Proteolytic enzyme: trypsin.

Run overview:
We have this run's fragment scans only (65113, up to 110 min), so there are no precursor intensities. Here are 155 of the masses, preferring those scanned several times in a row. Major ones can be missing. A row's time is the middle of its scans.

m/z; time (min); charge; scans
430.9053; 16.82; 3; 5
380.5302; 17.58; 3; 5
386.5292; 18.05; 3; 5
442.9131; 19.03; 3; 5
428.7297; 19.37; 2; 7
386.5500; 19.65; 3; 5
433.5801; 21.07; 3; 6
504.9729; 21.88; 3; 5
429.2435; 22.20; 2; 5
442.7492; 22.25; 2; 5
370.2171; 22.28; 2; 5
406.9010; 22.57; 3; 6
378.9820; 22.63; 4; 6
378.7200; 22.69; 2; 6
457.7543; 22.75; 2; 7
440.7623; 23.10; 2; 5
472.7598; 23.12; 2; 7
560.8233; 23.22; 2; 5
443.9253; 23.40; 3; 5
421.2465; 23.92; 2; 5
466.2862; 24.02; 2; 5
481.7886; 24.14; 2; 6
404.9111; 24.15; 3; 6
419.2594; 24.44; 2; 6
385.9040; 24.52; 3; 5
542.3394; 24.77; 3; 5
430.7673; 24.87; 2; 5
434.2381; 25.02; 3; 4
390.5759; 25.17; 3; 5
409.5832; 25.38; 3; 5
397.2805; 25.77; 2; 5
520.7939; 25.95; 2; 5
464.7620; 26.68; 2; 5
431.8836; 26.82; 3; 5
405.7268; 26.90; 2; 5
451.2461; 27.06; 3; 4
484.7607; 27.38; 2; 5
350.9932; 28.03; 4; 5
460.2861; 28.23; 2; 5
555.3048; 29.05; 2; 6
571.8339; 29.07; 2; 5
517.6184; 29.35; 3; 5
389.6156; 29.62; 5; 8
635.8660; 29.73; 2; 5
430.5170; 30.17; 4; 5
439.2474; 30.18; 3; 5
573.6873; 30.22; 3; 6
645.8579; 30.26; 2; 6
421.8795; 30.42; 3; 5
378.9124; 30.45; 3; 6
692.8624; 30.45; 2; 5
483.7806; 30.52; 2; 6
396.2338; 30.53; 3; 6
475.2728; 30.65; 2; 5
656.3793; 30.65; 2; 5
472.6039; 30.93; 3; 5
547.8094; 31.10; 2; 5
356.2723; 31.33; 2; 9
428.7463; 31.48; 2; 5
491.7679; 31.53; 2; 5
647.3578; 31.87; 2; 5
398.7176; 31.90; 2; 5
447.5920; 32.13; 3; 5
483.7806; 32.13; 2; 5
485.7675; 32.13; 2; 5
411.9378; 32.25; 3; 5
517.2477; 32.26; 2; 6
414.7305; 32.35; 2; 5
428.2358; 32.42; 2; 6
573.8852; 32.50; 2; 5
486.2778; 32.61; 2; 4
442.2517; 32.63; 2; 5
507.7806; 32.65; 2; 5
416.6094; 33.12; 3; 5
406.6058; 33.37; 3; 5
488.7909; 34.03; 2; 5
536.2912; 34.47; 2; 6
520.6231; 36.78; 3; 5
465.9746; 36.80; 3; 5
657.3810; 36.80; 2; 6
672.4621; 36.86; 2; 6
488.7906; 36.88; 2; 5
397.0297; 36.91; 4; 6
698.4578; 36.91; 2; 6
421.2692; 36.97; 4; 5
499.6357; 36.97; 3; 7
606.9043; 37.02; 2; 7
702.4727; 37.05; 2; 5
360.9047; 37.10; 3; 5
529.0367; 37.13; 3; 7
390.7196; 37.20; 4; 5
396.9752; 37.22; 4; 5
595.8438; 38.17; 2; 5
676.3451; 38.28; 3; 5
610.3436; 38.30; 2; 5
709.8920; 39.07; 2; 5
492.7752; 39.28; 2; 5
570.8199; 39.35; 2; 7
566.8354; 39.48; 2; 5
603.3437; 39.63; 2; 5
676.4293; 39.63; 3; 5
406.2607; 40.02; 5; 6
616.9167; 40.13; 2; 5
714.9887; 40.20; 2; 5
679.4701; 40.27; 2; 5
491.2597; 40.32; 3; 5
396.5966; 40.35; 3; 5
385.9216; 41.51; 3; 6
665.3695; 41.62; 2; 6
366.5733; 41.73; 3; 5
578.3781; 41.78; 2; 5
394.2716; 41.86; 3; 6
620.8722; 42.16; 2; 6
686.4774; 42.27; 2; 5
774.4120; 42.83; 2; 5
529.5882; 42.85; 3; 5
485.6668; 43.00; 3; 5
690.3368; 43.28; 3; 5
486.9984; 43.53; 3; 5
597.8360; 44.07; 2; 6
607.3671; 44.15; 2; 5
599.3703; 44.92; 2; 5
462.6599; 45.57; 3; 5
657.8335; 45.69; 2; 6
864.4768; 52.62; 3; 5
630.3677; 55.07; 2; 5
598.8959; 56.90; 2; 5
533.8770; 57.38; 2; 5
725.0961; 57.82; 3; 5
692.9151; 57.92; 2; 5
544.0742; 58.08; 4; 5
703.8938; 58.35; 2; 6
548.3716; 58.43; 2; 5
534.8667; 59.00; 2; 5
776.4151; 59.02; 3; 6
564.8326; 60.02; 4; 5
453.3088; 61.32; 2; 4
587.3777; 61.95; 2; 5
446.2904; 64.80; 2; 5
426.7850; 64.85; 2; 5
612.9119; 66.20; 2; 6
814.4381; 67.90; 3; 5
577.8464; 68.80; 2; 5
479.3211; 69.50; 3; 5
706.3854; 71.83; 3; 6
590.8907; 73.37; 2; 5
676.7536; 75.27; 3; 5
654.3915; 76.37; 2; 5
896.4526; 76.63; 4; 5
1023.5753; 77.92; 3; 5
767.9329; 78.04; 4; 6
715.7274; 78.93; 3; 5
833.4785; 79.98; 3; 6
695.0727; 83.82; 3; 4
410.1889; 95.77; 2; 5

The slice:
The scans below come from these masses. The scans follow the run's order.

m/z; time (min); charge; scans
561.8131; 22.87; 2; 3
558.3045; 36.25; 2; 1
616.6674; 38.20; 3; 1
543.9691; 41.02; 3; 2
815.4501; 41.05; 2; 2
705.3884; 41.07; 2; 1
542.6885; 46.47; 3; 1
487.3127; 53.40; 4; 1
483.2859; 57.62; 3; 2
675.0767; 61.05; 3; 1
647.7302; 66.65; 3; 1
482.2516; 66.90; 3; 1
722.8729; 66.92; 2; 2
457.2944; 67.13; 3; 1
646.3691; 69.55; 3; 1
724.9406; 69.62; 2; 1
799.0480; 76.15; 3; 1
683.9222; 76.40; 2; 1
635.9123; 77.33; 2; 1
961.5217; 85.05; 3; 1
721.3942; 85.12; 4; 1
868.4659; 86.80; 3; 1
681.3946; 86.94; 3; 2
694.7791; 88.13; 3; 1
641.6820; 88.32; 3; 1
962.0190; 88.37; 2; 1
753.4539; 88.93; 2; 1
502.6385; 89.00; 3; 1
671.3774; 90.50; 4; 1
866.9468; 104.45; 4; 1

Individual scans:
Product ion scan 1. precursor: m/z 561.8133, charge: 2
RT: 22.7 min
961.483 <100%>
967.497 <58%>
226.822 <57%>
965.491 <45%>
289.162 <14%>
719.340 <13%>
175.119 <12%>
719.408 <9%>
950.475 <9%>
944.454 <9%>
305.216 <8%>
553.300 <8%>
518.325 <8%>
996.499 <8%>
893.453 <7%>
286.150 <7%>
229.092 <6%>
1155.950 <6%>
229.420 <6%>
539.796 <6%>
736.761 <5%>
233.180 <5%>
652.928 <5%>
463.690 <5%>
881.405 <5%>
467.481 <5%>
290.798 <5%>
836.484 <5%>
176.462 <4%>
Best match: unidentified

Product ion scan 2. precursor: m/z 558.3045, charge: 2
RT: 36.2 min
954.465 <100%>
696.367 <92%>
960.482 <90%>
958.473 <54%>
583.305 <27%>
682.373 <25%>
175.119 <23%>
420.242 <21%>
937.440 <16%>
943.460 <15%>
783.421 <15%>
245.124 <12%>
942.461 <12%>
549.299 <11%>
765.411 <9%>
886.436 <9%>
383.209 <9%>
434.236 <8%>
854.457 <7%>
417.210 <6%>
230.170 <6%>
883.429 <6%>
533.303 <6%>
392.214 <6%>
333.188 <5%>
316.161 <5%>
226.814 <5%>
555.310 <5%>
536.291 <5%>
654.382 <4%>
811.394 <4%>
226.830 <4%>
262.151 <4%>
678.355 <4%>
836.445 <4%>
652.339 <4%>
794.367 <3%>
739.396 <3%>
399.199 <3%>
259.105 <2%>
Best match: [+304.2071]-DYVTASR (0.99)
Peak labels: 175.119 y1 | 262.151 y2 | 333.188 y3 | 434.236 y4 | 533.303 y5 | 696.367 y6 | 420.242 b1 | 583.305 b2 | 682.373 b3 | 783.421 b4 | 854.457 b5 | 245.124 y2-NH3 | 316.161 y3-NH3 | 417.210 y4-NH3 | 678.355 y6-H2O | 765.411 b4-H2O | 836.445 b5-H2O | 555.310 a2 | 654.382 a3 | 549.299 p-H2O++

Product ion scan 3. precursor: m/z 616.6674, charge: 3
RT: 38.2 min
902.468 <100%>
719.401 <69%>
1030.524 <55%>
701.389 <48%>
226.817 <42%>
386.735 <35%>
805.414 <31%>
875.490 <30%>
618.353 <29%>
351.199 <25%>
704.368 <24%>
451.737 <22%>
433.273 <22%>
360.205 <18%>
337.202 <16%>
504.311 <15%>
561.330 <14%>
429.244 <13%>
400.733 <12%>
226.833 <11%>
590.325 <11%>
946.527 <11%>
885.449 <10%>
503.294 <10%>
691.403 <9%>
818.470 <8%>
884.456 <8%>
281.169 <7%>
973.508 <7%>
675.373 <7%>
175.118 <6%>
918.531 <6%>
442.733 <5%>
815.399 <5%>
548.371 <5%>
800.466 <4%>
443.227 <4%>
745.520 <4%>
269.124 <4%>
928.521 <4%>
Best match: [+304.2071]-QAGGTVGAPTNSTINR (0.99)
Peak labels: 175.118 y1 | 503.294 y4 | 590.325 y5 | 704.368 y6 | 805.414 y7 | 902.468 y8 | 451.737 y8++ | 973.508 y9 | 1030.524 y10 | 433.273 b1 | 504.311 b2 | 561.330 b3 | 618.353 b4 | 719.401 b5 | 818.470 b6 | 875.490 b7 | 946.527 b8 | 884.456 y8-H2O | 885.449 y8-NH3 | 442.733 y8-H2O++ | 443.227 y8-NH3++ | 701.389 b5-H2O | 928.521 b8-H2O | 691.403 a5 | 918.531 a8

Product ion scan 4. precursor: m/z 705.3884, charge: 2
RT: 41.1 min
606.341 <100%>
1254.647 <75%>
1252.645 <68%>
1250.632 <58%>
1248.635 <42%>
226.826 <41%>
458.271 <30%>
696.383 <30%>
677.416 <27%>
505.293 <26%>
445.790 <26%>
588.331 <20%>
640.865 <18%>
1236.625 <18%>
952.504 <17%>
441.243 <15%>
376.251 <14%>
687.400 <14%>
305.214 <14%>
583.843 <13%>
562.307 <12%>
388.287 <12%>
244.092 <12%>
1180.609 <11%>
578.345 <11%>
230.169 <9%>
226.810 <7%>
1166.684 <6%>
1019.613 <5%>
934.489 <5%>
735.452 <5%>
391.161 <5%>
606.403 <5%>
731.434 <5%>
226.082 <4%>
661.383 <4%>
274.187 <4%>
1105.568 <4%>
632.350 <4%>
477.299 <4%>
Best match: ENFEK[+304.2071]PSVR (0.99)
Peak labels: 274.187 y2 | 458.271 y4 | 445.790 y5++ | 1019.613 y6 | 1166.684 y7 | 583.843 y7++ | 640.865 y8++ | 244.092 b2 | 391.161 b3 | 952.504 b5 | 441.243 y4-NH3 | 632.350 y8-NH3++ | 226.082 b2-H2O | 934.489 b5-H2O | 696.383 p-H2O++ | 305.214 cleaved tag

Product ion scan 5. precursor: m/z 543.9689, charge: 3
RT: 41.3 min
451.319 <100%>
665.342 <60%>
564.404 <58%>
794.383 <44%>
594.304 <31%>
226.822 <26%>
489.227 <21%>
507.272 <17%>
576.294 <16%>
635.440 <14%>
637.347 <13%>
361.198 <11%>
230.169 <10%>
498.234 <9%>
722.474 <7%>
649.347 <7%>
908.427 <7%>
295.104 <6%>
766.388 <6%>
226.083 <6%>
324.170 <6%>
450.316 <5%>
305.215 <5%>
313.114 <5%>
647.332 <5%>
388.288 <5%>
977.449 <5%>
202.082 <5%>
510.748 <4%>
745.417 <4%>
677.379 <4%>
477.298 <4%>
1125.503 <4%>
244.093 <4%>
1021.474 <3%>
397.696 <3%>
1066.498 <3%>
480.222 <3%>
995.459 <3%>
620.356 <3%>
Best match: [+304.2071]-SDSAENSAIK[+304.2071] (0.99)
Peak labels: 451.319 y1 | 564.404 y2 | 635.440 y3 | 722.474 y4 | 507.272 b2 | 594.304 b3 | 665.342 b4 | 794.383 b5 | 908.427 b6 | 995.459 b7 | 1066.498 b8 | 576.294 b3-H2O | 647.332 b4-H2O | 977.449 b7-H2O | 637.347 a4 | 766.388 a5 | 202.082 int NS | 226.083 int EN-H2O | 244.093 int EN | 305.215 cleaved tag

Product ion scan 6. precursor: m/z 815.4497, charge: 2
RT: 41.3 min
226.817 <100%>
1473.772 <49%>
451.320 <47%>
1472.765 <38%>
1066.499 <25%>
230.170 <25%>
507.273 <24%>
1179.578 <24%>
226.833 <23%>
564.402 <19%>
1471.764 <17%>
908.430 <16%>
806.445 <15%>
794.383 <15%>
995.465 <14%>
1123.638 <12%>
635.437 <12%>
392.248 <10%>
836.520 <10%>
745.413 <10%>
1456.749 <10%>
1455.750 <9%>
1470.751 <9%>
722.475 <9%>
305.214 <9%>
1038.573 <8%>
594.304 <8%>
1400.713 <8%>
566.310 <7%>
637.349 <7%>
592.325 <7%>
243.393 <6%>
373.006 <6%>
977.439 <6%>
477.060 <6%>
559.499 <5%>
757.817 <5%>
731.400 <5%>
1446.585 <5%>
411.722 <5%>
Same neutral mass as scan 5, in a different charge state and at about the same time. Recurring here: scan 5's b5, b6, b7, b8, y1, y2, y3 and y4.
Best match: [+304.2071]-SDSAENSAIK[+304.2071] (0.99)
Peak labels: 451.320 y1 | 564.402 y2 | 635.437 y3 | 722.475 y4 | 836.520 y5 | 1123.638 y8 | 392.248 b1 | 507.273 b2 | 594.304 b3 | 794.383 b5 | 908.430 b6 | 995.465 b7 | 1066.499 b8 | 1179.578 b9 | 977.439 b7-H2O | 566.310 a3 | 806.445 p-H2O++ | 305.214 cleaved tag

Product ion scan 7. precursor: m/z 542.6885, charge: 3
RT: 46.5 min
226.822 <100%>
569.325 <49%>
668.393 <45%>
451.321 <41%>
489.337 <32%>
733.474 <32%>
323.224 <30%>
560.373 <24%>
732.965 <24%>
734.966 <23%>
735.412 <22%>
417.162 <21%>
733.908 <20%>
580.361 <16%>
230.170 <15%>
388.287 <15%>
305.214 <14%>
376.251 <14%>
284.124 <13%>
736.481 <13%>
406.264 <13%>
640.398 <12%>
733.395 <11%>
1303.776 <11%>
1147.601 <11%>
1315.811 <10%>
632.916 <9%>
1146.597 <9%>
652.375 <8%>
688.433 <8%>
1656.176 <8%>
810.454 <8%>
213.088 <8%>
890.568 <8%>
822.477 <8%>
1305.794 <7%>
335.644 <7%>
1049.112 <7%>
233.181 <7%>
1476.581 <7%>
Best match: no peptide assigned

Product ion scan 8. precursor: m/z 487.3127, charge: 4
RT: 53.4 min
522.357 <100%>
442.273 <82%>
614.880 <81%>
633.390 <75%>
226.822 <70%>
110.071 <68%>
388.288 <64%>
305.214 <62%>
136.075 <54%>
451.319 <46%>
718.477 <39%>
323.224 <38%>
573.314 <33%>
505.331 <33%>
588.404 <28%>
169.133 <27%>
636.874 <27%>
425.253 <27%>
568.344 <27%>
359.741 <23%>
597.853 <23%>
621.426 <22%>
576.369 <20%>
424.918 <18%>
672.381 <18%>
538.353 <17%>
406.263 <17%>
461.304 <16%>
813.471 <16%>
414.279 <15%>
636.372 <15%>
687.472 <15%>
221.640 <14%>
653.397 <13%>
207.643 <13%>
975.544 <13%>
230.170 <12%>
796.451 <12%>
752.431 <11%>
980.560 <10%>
Best match: [+304.2071]-TVAGYK[+304.2071]PVAK[+304.2071] (0.99)
Peak labels: 451.319 y1 | 522.357 y2 | 621.426 y3 | 718.477 y4 | 359.741 y4++ | 406.263 b1 | 505.331 b2 | 576.369 b3 | 633.390 b4 | 796.451 b5 | 614.880 b6++ | 653.397 int GYK[+304.2071] | 136.075 imm(Y) | 305.214 cleaved tag

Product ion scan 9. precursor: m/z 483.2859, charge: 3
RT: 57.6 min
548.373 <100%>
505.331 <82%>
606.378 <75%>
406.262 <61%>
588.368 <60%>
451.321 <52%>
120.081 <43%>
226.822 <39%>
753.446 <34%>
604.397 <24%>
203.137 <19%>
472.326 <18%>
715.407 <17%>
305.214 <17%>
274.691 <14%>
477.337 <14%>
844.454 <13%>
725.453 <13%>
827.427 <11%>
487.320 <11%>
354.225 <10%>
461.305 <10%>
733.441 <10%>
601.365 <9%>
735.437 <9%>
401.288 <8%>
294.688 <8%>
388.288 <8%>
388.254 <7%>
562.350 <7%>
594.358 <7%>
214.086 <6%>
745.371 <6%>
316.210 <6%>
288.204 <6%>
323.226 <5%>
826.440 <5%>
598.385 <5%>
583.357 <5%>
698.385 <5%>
Best match: [+304.2071]-TVVENEALIR (0.99)
Peak labels: 288.204 y2 | 401.288 y3 | 472.326 y4 | 601.365 y5 | 715.407 y6 | 844.454 y7 | 406.262 b1 | 505.331 b2 | 604.397 b3 | 733.441 b4 | 583.357 y5-H2O | 698.385 y6-NH3 | 826.440 y7-H2O | 827.427 y7-NH3 | 487.320 b2-H2O | 477.337 a2 | 305.214 cleaved tag

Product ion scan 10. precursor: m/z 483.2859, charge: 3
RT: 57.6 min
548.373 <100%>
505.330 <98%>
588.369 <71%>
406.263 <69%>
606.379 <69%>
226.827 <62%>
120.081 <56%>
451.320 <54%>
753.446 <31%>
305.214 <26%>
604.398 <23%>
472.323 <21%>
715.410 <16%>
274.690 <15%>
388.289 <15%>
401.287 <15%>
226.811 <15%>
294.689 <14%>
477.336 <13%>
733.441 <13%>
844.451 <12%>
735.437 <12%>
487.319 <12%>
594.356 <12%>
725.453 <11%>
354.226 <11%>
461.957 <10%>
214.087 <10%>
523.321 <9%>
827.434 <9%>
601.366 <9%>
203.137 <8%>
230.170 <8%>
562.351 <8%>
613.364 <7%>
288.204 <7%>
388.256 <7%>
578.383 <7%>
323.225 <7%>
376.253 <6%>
Same precursor as scan 9 and at about the same time. Shared peaks include that scan's b3, b4, y2, y3, y4, y5, y6 and y7.
Best match: [+304.2071]-TVVENEALIR (0.99)
Peak labels: 288.204 y2 | 401.287 y3 | 472.323 y4 | 601.366 y5 | 715.410 y6 | 844.451 y7 | 406.263 b1 | 505.330 b2 | 604.398 b3 | 733.441 b4 | 487.319 b2-H2O | 477.336 a2 | 305.214 cleaved tag

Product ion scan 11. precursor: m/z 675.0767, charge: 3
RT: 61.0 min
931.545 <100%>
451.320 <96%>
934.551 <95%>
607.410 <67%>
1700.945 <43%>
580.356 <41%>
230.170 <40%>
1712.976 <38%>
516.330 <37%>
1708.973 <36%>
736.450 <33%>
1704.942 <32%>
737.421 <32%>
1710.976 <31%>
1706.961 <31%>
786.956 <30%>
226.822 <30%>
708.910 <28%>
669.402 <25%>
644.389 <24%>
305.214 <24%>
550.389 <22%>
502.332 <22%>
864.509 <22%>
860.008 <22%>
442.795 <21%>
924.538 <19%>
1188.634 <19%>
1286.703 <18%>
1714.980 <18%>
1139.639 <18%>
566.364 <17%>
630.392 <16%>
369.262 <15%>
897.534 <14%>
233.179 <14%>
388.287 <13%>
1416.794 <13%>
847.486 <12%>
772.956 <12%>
Best match: [+304.2071]-K[+304.2071]FFQQEGVK[+304.2071] (0.99)
Peak labels: 451.320 y1 | 550.389 y2 | 607.410 y3 | 736.450 y4 | 864.509 y5 | 1139.639 y7 | 1286.703 y8 | 369.262 b1++ | 442.795 b2++ | 516.330 b3++ | 580.356 b4++ | 644.389 b5++ | 708.910 b6++ | 737.421 b7++ | 786.956 b8++ | 847.486 y5-NH3 | 669.402 p-NH3+++ | 305.214 cleaved tag

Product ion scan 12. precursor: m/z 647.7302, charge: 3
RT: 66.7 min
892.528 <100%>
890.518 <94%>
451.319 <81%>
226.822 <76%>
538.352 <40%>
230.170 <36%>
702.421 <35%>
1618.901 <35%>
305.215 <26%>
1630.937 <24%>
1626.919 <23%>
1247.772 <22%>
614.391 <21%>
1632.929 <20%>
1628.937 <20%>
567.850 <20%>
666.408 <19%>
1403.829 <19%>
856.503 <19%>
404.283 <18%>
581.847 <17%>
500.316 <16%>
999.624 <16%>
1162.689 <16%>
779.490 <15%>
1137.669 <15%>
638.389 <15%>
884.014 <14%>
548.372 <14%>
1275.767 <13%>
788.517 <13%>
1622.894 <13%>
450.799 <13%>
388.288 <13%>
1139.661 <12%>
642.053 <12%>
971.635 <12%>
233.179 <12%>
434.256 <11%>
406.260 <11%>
Best match: [+304.2071]-GLRPSLAYLQSK[+304.2071] (0.60); or [+304.2071]-GLRPSIAYLQSK[+304.2071] (0.25)
Peak labels (top candidate): 451.319 y1 | 538.352 y2 | 666.408 y3 | 779.490 y4 | 999.624 b7 | 500.316 b7++ | 1162.689 b8 | 581.847 b8++ | 1275.767 b9 | 638.389 b9++ | 1403.829 b10 | 702.421 b10++ | 614.391 b3-NH3 | 971.635 a7 | 1247.772 a9 | 642.053 p-NH3+++ | 305.215 cleaved tag

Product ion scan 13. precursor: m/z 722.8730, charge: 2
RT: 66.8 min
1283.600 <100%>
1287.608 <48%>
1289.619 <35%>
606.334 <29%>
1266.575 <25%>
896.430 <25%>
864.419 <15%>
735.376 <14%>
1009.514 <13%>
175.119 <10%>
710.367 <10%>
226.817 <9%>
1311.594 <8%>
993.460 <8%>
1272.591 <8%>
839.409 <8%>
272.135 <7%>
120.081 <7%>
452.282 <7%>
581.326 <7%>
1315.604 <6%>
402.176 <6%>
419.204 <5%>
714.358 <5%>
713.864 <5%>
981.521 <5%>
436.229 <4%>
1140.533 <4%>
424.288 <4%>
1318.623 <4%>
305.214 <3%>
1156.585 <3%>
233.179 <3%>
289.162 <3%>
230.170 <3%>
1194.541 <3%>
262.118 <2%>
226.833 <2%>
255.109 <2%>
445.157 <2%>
Best match: [+304.2071]-FEEEGIFNR (0.99)
Peak labels: 175.119 y1 | 289.162 y2 | 436.229 y3 | 606.334 y5 | 735.376 y6 | 864.419 y7 | 993.460 y8 | 452.282 b1 | 581.326 b2 | 710.367 b3 | 839.409 b4 | 896.430 b5 | 1009.514 b6 | 1156.585 b7 | 272.135 y2-NH3 | 419.204 y3-NH3 | 424.288 a1 | 981.521 a6 | 713.864 p-H2O++ | 714.358 p-NH3++ | 262.118 int FN | 445.157 int EEEG | 120.081 imm(F) | 305.214 cleaved tag

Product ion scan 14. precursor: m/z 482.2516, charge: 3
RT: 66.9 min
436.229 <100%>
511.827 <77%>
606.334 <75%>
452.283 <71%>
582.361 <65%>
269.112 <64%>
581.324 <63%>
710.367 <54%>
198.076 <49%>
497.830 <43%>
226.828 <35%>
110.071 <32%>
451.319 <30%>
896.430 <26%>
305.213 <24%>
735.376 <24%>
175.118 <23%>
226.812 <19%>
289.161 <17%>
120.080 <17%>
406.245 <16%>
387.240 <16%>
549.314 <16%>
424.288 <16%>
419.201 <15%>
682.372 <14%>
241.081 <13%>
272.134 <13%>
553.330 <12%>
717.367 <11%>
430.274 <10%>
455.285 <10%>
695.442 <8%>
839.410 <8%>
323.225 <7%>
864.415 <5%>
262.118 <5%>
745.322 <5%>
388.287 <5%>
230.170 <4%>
Same neutral mass as scan 13, in a different charge state and at about the same time. Recurring here: scan 13's b4, b5, y1, y2, y3, y5, y6 and y7.
Best match: [+304.2071]-FEEEGIFNR (0.99)
Peak labels: 175.118 y1 | 289.161 y2 | 436.229 y3 | 549.314 y4 | 606.334 y5 | 735.376 y6 | 864.415 y7 | 452.283 b1 | 581.324 b2 | 710.367 b3 | 839.410 b4 | 896.430 b5 | 272.134 y2-NH3 | 419.201 y3-NH3 | 717.367 y6-H2O | 424.288 a1 | 553.330 a2 | 682.372 a3 | 262.118 int FN | 120.080 imm(F) | 305.213 cleaved tag

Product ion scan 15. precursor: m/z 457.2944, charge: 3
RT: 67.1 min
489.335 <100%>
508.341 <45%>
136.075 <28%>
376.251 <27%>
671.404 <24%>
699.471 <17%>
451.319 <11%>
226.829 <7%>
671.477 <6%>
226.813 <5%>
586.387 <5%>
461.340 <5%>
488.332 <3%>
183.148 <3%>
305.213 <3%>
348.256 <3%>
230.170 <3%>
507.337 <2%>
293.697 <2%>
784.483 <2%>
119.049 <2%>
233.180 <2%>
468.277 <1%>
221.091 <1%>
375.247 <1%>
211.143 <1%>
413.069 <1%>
Best match: [+304.2071]-ALPIYGK[+304.2071] (0.99)
Peak labels: 451.319 y1 | 508.341 y2 | 671.404 y3 | 784.483 y4 | 376.251 b1 | 489.335 b2 | 586.387 b3 | 699.471 b4 | 348.256 a1 | 461.340 a2 | 671.477 a4 | 183.148 int LP-CO | 211.143 int LP | 221.091 int YG | 136.075 imm(Y) | 305.213 cleaved tag

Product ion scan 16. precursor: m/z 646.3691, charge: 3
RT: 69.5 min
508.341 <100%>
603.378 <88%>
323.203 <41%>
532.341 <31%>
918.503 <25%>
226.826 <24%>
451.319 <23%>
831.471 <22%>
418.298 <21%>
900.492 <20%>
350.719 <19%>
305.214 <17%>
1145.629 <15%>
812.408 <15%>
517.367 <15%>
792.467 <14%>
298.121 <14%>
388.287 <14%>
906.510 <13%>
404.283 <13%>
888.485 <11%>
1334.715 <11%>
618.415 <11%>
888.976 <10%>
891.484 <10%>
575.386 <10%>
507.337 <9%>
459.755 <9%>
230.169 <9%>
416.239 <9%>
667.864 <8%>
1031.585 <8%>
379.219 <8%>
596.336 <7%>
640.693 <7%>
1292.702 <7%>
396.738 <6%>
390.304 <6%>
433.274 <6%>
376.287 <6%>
Best match: [+304.2071]-LNAPMSLNFHGK[+304.2071] (0.99)
Peak labels: 451.319 y1 | 508.341 y2 | 323.203 y3++ | 792.467 y4 | 396.738 y4++ | 906.510 y5 | 1334.715 y9 | 667.864 y9++ | 418.298 b1 | 532.341 b2 | 603.378 b3 | 831.471 b5 | 918.503 b6 | 1031.585 b7 | 1145.629 b8 | 1292.702 b9 | 900.492 b6-H2O | 390.304 a1 | 575.386 a3 | 640.693 p-NH3+++ | 305.214 cleaved tag

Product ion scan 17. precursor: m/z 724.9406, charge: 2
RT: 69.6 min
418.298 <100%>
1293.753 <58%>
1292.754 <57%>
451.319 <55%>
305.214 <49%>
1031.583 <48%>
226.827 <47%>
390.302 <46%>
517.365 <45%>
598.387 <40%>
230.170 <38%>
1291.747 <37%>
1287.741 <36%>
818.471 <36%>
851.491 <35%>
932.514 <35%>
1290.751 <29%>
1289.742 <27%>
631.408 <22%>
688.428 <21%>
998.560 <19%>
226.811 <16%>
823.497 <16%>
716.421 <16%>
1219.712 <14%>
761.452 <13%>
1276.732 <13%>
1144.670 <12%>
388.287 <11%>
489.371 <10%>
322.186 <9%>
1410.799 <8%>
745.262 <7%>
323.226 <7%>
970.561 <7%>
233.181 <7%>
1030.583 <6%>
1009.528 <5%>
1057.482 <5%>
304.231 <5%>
Best match: [+304.2071]-IVNGYFK[+304.2071] (0.99)
Peak labels: 451.319 y1 | 598.387 y2 | 761.452 y3 | 818.471 y4 | 932.514 y5 | 1031.583 y6 | 418.298 b1 | 517.365 b2 | 631.408 b3 | 688.428 b4 | 851.491 b5 | 998.560 b6 | 390.302 a1 | 489.371 a2 | 823.497 a5 | 970.561 a6 | 716.421 p-NH3++ | 305.214 cleaved tag

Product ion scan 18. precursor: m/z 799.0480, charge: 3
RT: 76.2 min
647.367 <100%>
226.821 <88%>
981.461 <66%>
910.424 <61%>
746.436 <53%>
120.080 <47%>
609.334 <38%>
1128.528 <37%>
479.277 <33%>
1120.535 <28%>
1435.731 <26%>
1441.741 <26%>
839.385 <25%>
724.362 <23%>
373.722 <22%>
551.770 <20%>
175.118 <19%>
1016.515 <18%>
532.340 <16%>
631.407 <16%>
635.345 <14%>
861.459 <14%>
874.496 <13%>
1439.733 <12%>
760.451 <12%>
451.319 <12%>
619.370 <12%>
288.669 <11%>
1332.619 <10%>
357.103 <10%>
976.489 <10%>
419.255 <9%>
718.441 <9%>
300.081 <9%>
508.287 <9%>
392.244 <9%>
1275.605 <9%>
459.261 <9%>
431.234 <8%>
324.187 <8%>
Best match: [+304.2071]-SSPAVDDSGFFAADDTGYLR (0.99)
Peak labels: 175.118 y1 | 508.287 y4 | 609.334 y5 | 724.362 y6 | 839.385 y7 | 910.424 y8 | 981.461 y9 | 1128.528 y10 | 1275.605 y11 | 1332.619 y12 | 392.244 b1 | 479.277 b2 | 647.367 b4 | 746.436 b5 | 861.459 b6 | 976.489 b7 | 1120.535 b9 | 619.370 a4 | 718.441 a5 | 120.080 imm(F)

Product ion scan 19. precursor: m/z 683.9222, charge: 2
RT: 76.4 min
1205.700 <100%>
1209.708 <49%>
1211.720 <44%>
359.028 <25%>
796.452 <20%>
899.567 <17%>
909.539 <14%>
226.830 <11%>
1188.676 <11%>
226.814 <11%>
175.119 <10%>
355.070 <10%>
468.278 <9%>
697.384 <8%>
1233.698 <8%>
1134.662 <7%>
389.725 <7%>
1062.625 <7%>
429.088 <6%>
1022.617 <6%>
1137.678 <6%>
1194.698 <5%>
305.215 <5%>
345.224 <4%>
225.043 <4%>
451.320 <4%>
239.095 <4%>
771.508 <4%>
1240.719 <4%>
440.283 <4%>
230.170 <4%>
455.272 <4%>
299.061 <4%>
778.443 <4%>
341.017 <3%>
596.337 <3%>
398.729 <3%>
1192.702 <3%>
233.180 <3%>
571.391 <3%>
Best match: [+304.2071]-YGATVILLGR (0.99)
Peak labels: 175.119 y1 | 345.224 y3 | 571.391 y5 | 771.508 y7 | 899.567 y9 | 468.278 b1 | 596.337 b3 | 697.384 b4 | 796.452 b5 | 909.539 b6 | 1022.617 b7 | 778.443 b5-H2O | 440.283 a1 | 305.215 cleaved tag

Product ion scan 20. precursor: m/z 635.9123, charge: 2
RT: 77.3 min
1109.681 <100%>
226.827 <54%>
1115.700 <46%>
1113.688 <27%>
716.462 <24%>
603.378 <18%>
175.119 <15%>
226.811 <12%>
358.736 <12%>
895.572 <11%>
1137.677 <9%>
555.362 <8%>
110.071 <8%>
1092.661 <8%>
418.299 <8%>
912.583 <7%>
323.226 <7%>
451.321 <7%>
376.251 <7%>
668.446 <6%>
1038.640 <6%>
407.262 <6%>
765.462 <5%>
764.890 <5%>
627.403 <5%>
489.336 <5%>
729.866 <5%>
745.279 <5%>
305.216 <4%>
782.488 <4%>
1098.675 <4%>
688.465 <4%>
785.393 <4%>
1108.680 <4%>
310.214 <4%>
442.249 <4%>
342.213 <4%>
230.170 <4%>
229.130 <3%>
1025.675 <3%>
Best match: [+304.2071]-ALNLPVLAR (0.99)
Peak labels: 175.119 y1 | 555.362 y5 | 668.446 y6 | 782.488 y7 | 895.572 y8 | 376.251 b1 | 489.336 b2 | 603.378 b3 | 716.462 b4 | 912.583 b6 | 1025.675 b7 | 229.130 y2-NH3 | 342.213 y3-NH3 | 765.462 y7-NH3 | 688.465 a4 | 627.403 p-NH3++ | 310.214 int LPV | 305.216 cleaved tag

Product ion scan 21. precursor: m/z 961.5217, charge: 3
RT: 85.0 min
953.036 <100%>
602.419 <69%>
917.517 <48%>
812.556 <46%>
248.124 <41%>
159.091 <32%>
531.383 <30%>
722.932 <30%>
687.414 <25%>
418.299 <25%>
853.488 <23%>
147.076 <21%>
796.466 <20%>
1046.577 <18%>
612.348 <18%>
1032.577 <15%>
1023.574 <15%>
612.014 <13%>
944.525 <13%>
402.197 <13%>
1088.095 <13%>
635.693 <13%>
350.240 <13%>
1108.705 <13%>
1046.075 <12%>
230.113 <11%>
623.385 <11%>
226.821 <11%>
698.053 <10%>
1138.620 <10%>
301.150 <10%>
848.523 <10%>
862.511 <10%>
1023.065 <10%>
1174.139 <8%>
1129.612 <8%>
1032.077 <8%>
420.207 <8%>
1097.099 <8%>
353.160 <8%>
Best match: [+304.2071]-LIAPLPAQHQAFNQAWTTAVTATQ (0.99)
Peak labels: 147.076 y1 | 248.124 y2 | 420.207 y4 | 418.299 b1 | 531.383 b2 | 602.419 b3 | 812.556 b5 | 1108.705 b8 | 623.385 b9++ | 687.414 b10++ | 722.932 b11++ | 796.466 b12++ | 853.488 b13++ | 917.517 b14++ | 953.036 b15++ | 1046.075 b16++ | 230.113 y2-H2O | 301.150 y3-H2O | 402.197 y4-H2O | 944.525 b15-NH3++ | 1088.095 b17-NH3++ | 1138.620 b18-NH3++ | 159.091 imm(W) | 1046.577 b16++ M+1

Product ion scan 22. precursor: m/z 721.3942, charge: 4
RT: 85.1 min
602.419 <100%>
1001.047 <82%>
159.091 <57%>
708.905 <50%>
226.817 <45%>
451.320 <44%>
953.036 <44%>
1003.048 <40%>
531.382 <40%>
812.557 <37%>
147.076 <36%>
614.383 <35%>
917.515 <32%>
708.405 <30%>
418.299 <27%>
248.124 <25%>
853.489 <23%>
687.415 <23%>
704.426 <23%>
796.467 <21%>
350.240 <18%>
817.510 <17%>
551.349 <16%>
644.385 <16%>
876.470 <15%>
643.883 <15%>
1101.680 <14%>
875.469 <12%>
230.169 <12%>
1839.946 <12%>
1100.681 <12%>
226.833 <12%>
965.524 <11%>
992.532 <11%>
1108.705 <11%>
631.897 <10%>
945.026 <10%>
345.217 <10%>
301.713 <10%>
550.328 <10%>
The same neutral mass as scan 21, at another charge and at about the same time. Shared peaks include scan 21's b8, b10++, b12++, b13++, b14++, b15++, y1 and y2.
Best match: [+304.2071]-LIAPLPAQHQAFNQAWTTAVTATQ (0.99)
Peak labels: 147.076 y1 | 248.124 y2 | 418.299 b1 | 531.382 b2 | 602.419 b3 | 812.557 b5 | 1108.705 b8 | 687.415 b10++ | 796.467 b12++ | 853.489 b13++ | 917.515 b14++ | 953.036 b15++ | 614.383 b9-H2O++ | 159.091 imm(W)

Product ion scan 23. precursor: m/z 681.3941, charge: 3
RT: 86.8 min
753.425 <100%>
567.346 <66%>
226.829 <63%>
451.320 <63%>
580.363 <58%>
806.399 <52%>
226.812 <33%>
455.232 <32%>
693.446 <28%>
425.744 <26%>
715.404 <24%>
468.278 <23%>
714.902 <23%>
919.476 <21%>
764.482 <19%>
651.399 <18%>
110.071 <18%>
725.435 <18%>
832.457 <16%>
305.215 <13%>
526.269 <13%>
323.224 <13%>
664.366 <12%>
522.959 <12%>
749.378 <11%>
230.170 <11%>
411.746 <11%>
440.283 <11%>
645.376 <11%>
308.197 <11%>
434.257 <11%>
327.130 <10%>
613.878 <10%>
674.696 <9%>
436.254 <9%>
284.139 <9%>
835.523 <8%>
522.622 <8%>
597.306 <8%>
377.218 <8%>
Best match: [+304.2071]-YVWPPLM[+15.9949]AAIEK[+304.2071] (0.99)
Peak labels: 451.320 y1 | 580.363 y2 | 693.446 y3 | 764.482 y4 | 835.523 y5 | 645.376 y9++ | 468.278 b1 | 567.346 b2 | 753.425 b3 | 440.283 a1 | 725.435 a3 | 284.139 int WP | 308.197 int PPL | 455.232 int PPLM[+15.9949] | 526.269 int PPLM[+15.9949]A | 597.306 int PPLM[+15.9949]AA | 305.215 cleaved tag

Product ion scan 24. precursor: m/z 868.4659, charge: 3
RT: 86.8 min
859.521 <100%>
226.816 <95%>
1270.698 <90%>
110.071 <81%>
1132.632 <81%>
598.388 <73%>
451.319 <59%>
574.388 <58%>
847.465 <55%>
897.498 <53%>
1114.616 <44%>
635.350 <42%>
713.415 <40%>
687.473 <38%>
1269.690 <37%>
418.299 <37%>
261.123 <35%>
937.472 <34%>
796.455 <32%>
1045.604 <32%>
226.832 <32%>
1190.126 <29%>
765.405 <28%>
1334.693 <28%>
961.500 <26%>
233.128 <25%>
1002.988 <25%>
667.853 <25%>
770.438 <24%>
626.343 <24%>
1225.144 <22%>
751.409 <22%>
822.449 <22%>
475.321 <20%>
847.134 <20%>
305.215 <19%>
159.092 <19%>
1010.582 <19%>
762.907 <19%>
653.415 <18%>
Best match: [+304.2071]-LGVLGDWSHPYLTM[+15.9949]DFK[+304.2071] (0.99)
Peak labels: 451.319 y1 | 598.388 y2 | 713.415 y3 | 961.500 y5 | 1334.693 y8 | 667.853 y8++ | 418.299 b1 | 475.321 b2 | 574.388 b3 | 687.473 b4 | 859.521 b6 | 1045.604 b7 | 1132.632 b8 | 1269.690 b9 | 635.350 b9++ | 765.405 b11++ | 796.455 y4-CH4SO | 897.498 y5-CH4SO | 1010.582 y6-CH4SO | 1270.698 y8-CH4SO | 1114.616 b8-H2O | 626.343 b9-H2O++ | 847.134 p-CH4SO+++ | 233.128 int PY-CO | 261.123 int PY | 110.071 imm(H) | 159.092 imm(W) | 305.215 cleaved tag | 847.465 p-CH4SO+++ M+1

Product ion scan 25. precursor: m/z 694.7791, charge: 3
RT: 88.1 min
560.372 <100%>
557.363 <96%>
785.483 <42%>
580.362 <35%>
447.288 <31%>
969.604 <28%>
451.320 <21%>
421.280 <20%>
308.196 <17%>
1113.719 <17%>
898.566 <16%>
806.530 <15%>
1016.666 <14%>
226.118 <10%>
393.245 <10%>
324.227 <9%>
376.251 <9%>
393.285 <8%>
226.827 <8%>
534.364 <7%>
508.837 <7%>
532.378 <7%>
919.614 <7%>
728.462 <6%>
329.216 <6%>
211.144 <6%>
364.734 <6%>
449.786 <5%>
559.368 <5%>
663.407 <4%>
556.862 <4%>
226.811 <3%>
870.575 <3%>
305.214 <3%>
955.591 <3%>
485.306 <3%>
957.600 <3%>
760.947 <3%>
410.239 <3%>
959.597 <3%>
Best match: [+304.2071]-AAIPAGLAPPLLIEK[+304.2071] (0.99)
Peak labels: 451.320 y1 | 580.362 y2 | 806.530 y4 | 919.614 y5 | 1016.666 y6 | 508.837 y6++ | 1113.719 y7 | 557.363 y7++ | 376.251 b1 | 447.288 b2 | 560.372 b3 | 728.462 b5 | 785.483 b6 | 898.566 b7 | 969.604 b8 | 532.378 a3 | 870.575 a7 | 211.144 int IP | 226.118 int PAG | 308.196 int PPL | 324.227 int PLL | 410.239 int PAGLA | 421.280 int PPLL | 534.364 int PPLLI | 663.407 int PPLLIE | 305.214 cleaved tag

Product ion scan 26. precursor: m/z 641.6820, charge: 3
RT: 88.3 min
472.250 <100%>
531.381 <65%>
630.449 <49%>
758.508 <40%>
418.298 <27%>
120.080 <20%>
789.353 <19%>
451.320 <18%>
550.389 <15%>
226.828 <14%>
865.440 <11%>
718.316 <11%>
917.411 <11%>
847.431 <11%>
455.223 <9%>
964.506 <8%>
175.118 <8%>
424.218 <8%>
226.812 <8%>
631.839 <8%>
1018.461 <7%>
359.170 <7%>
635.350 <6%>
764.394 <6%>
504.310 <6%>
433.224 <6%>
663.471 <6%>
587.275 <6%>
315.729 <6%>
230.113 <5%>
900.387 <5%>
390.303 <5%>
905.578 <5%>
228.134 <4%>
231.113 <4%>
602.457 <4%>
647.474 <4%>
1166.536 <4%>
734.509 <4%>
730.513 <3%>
Best match: [+304.2071]-LLVQFTQAMDPAER (0.99)
Peak labels: 175.118 y1 | 472.250 y4 | 587.275 y5 | 718.316 y6 | 789.353 y7 | 917.411 y8 | 1018.461 y9 | 418.298 b1 | 531.381 b2 | 630.449 b3 | 758.508 b4 | 905.578 b5 | 455.223 y4-NH3 | 900.387 y8-NH3 | 390.303 a1 | 602.457 a3 | 730.513 a4 | 228.134 int VQ | 230.113 int TQ | 120.080 imm(F)
Probably co-isolated: [+304.2071]-QAMETVINALVK[+304.2071], 3+, precursor 642.38. Ions: 451.320 y1 | 504.310 b2 | 550.389 y2 | 635.350 b3 | 663.471 y3 | 734.509 y4 | 764.394 b4 | 865.440 b5 | 964.506 b6

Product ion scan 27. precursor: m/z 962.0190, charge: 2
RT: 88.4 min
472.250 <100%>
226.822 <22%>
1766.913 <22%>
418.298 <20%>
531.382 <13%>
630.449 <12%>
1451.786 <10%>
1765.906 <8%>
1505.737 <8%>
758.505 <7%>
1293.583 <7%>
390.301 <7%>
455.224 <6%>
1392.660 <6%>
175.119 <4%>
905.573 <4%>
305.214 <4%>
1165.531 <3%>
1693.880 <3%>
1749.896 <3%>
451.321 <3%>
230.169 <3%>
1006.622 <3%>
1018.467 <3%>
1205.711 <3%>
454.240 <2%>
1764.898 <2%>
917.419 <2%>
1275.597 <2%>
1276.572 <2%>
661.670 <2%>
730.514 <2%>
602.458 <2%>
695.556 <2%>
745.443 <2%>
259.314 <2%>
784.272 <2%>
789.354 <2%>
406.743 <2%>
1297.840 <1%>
Same neutral mass as scan 26, in a different charge state and at about the same time. The peaks in common include scan 26's b3, b4, b5, y1, y4, y7, y8 and y9.
Best match: [+304.2071]-LLVQFTQAMDPAER (0.99)
Peak labels: 175.119 y1 | 472.250 y4 | 789.354 y7 | 917.419 y8 | 1018.467 y9 | 1165.531 y10 | 1293.583 y11 | 1392.660 y12 | 1505.737 y13 | 418.298 b1 | 531.382 b2 | 630.449 b3 | 758.505 b4 | 905.573 b5 | 1006.622 b6 | 1205.711 b8 | 1451.786 b10 | 454.240 y4-H2O | 455.224 y4-NH3 | 1276.572 y11-NH3 | 390.301 a1 | 602.458 a3 | 730.514 a4 | 305.214 cleaved tag

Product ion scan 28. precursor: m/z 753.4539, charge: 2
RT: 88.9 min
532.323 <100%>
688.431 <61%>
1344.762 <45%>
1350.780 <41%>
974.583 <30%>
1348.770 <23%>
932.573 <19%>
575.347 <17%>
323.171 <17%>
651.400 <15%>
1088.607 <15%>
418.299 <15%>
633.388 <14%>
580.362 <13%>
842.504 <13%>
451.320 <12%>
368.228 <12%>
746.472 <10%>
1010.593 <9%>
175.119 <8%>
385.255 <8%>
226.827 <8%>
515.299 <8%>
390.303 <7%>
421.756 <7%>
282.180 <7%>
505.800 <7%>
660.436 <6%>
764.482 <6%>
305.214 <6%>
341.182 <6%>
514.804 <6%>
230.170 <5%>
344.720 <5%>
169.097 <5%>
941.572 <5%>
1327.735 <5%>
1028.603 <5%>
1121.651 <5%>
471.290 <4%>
Best match: [+304.2071]-ISQILDFPLR (0.99)
Peak labels: 175.119 y1 | 385.255 y3 | 532.323 y4 | 1088.607 y9 | 418.299 b1 | 633.388 b3 | 746.472 b4 | 974.583 b6 | 1121.651 b7 | 368.228 y3-NH3 | 515.299 y4-NH3 | 390.303 a1 | 305.214 cleaved tag
Probably co-isolated: [+304.2071]-GVNLPGVSIALPALAEK[+304.2071], 3+, precursor 753.13. Ions: 451.320 y1 | 575.347 b3 | 580.362 y2 | 651.400 y3 | 688.431 b4 | 764.482 y4 | 842.504 b6 | 932.573 y6 | 941.572 b7 | 1028.603 b8

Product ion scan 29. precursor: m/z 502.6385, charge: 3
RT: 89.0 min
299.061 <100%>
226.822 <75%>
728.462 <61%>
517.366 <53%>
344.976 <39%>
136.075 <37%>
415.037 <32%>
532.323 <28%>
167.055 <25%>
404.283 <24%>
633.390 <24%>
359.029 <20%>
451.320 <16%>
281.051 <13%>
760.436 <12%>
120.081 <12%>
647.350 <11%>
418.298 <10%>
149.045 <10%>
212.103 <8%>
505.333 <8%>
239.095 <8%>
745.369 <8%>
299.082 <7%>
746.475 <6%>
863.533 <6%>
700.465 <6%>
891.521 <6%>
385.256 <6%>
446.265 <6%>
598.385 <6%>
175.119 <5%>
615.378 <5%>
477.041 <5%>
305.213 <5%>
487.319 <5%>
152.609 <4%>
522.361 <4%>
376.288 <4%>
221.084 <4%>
Same neutral mass as scan 28, in a different charge state and at about the same time. The peaks in common include scan 28's b1, b3, b4, y1, y3 and y4.
Best match: [+304.2071]-ISQILDFPLR (0.99)
Peak labels: 175.119 y1 | 385.256 y3 | 532.323 y4 | 647.350 y5 | 760.436 y6 | 418.298 b1 | 505.333 b2 | 633.390 b3 | 746.475 b4 | 487.319 b2-H2O | 615.378 b3-H2O | 728.462 b4-H2O | 120.081 imm(F) | 305.213 cleaved tag

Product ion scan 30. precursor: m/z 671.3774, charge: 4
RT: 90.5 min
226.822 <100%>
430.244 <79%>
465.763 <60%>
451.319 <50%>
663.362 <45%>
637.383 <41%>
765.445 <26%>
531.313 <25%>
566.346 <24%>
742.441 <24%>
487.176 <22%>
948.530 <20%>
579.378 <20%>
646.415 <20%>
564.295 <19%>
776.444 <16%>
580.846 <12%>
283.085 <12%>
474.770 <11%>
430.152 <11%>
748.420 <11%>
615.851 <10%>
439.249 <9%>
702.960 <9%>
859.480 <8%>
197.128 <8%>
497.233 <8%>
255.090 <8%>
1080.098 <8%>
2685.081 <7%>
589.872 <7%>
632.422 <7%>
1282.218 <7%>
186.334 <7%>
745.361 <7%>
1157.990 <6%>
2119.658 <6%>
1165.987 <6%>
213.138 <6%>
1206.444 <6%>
Best match: [+304.2071]-SGDVLTALVLMQTGNIQADK[+304.2071] (0.90)
Peak labels: 451.319 y1 | 566.346 y2 | 637.383 y3 | 765.445 y4 | 564.295 b3 | 663.362 b4 | 776.444 b5 | 948.530 b7 | 748.420 y4-NH3 | 859.480 b6-H2O

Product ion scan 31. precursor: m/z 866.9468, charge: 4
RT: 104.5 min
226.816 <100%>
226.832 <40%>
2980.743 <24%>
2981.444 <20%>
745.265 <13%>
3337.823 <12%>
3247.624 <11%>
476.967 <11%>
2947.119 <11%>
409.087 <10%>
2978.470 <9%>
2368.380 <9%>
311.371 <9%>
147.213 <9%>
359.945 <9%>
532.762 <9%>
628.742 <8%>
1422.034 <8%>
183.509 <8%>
Best match: no peptide assigned

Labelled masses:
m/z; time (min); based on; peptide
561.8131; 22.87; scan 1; unknown
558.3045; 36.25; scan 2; [+304.2071]-DYVTASR
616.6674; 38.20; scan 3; [+304.2071]-QAGGTVGAPTNSTINR
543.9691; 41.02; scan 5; [+304.2071]-SDSAENSAIK[+304.2071]
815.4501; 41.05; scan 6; [+304.2071]-SDSAENSAIK[+304.2071]
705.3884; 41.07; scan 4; ENFEK[+304.2071]PSVR
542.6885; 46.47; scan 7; unknown
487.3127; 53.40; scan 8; [+304.2071]-TVAGYK[+304.2071]PVAK[+304.2071]
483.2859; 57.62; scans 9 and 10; [+304.2071]-TVVENEALIR
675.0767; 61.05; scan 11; [+304.2071]-K[+304.2071]FFQQEGVK[+304.2071]
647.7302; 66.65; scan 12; [+304.2071]-GLRPSLAYLQSK[+304.2071] (I or L uncertain)
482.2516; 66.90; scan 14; [+304.2071]-FEEEGIFNR
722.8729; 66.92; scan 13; [+304.2071]-FEEEGIFNR
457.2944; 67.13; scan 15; [+304.2071]-ALPIYGK[+304.2071]
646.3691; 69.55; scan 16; [+304.2071]-LNAPMSLNFHGK[+304.2071]
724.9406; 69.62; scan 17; [+304.2071]-IVNGYFK[+304.2071]
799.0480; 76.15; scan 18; [+304.2071]-SSPAVDDSGFFAADDTGYLR
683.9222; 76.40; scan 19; [+304.2071]-YGATVILLGR
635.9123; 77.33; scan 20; [+304.2071]-ALNLPVLAR
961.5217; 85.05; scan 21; [+304.2071]-LIAPLPAQHQAFNQAWTTAVTATQ
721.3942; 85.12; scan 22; [+304.2071]-LIAPLPAQHQAFNQAWTTAVTATQ
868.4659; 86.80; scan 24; [+304.2071]-LGVLGDWSHPYLTM[+15.9949]DFK[+304.2071]
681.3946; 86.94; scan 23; [+304.2071]-YVWPPLM[+15.9949]AAIEK[+304.2071]
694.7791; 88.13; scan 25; [+304.2071]-AAIPAGLAPPLLIEK[+304.2071]
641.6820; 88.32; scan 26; [+304.2071]-LLVQFTQAMDPAER
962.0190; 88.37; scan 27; [+304.2071]-LLVQFTQAMDPAER
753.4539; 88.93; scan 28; [+304.2071]-ISQILDFPLR
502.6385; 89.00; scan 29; [+304.2071]-ISQILDFPLR
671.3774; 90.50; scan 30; [+304.2071]-SGDVLTALVLMQTGNIQADK[+304.2071]
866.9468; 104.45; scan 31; unknown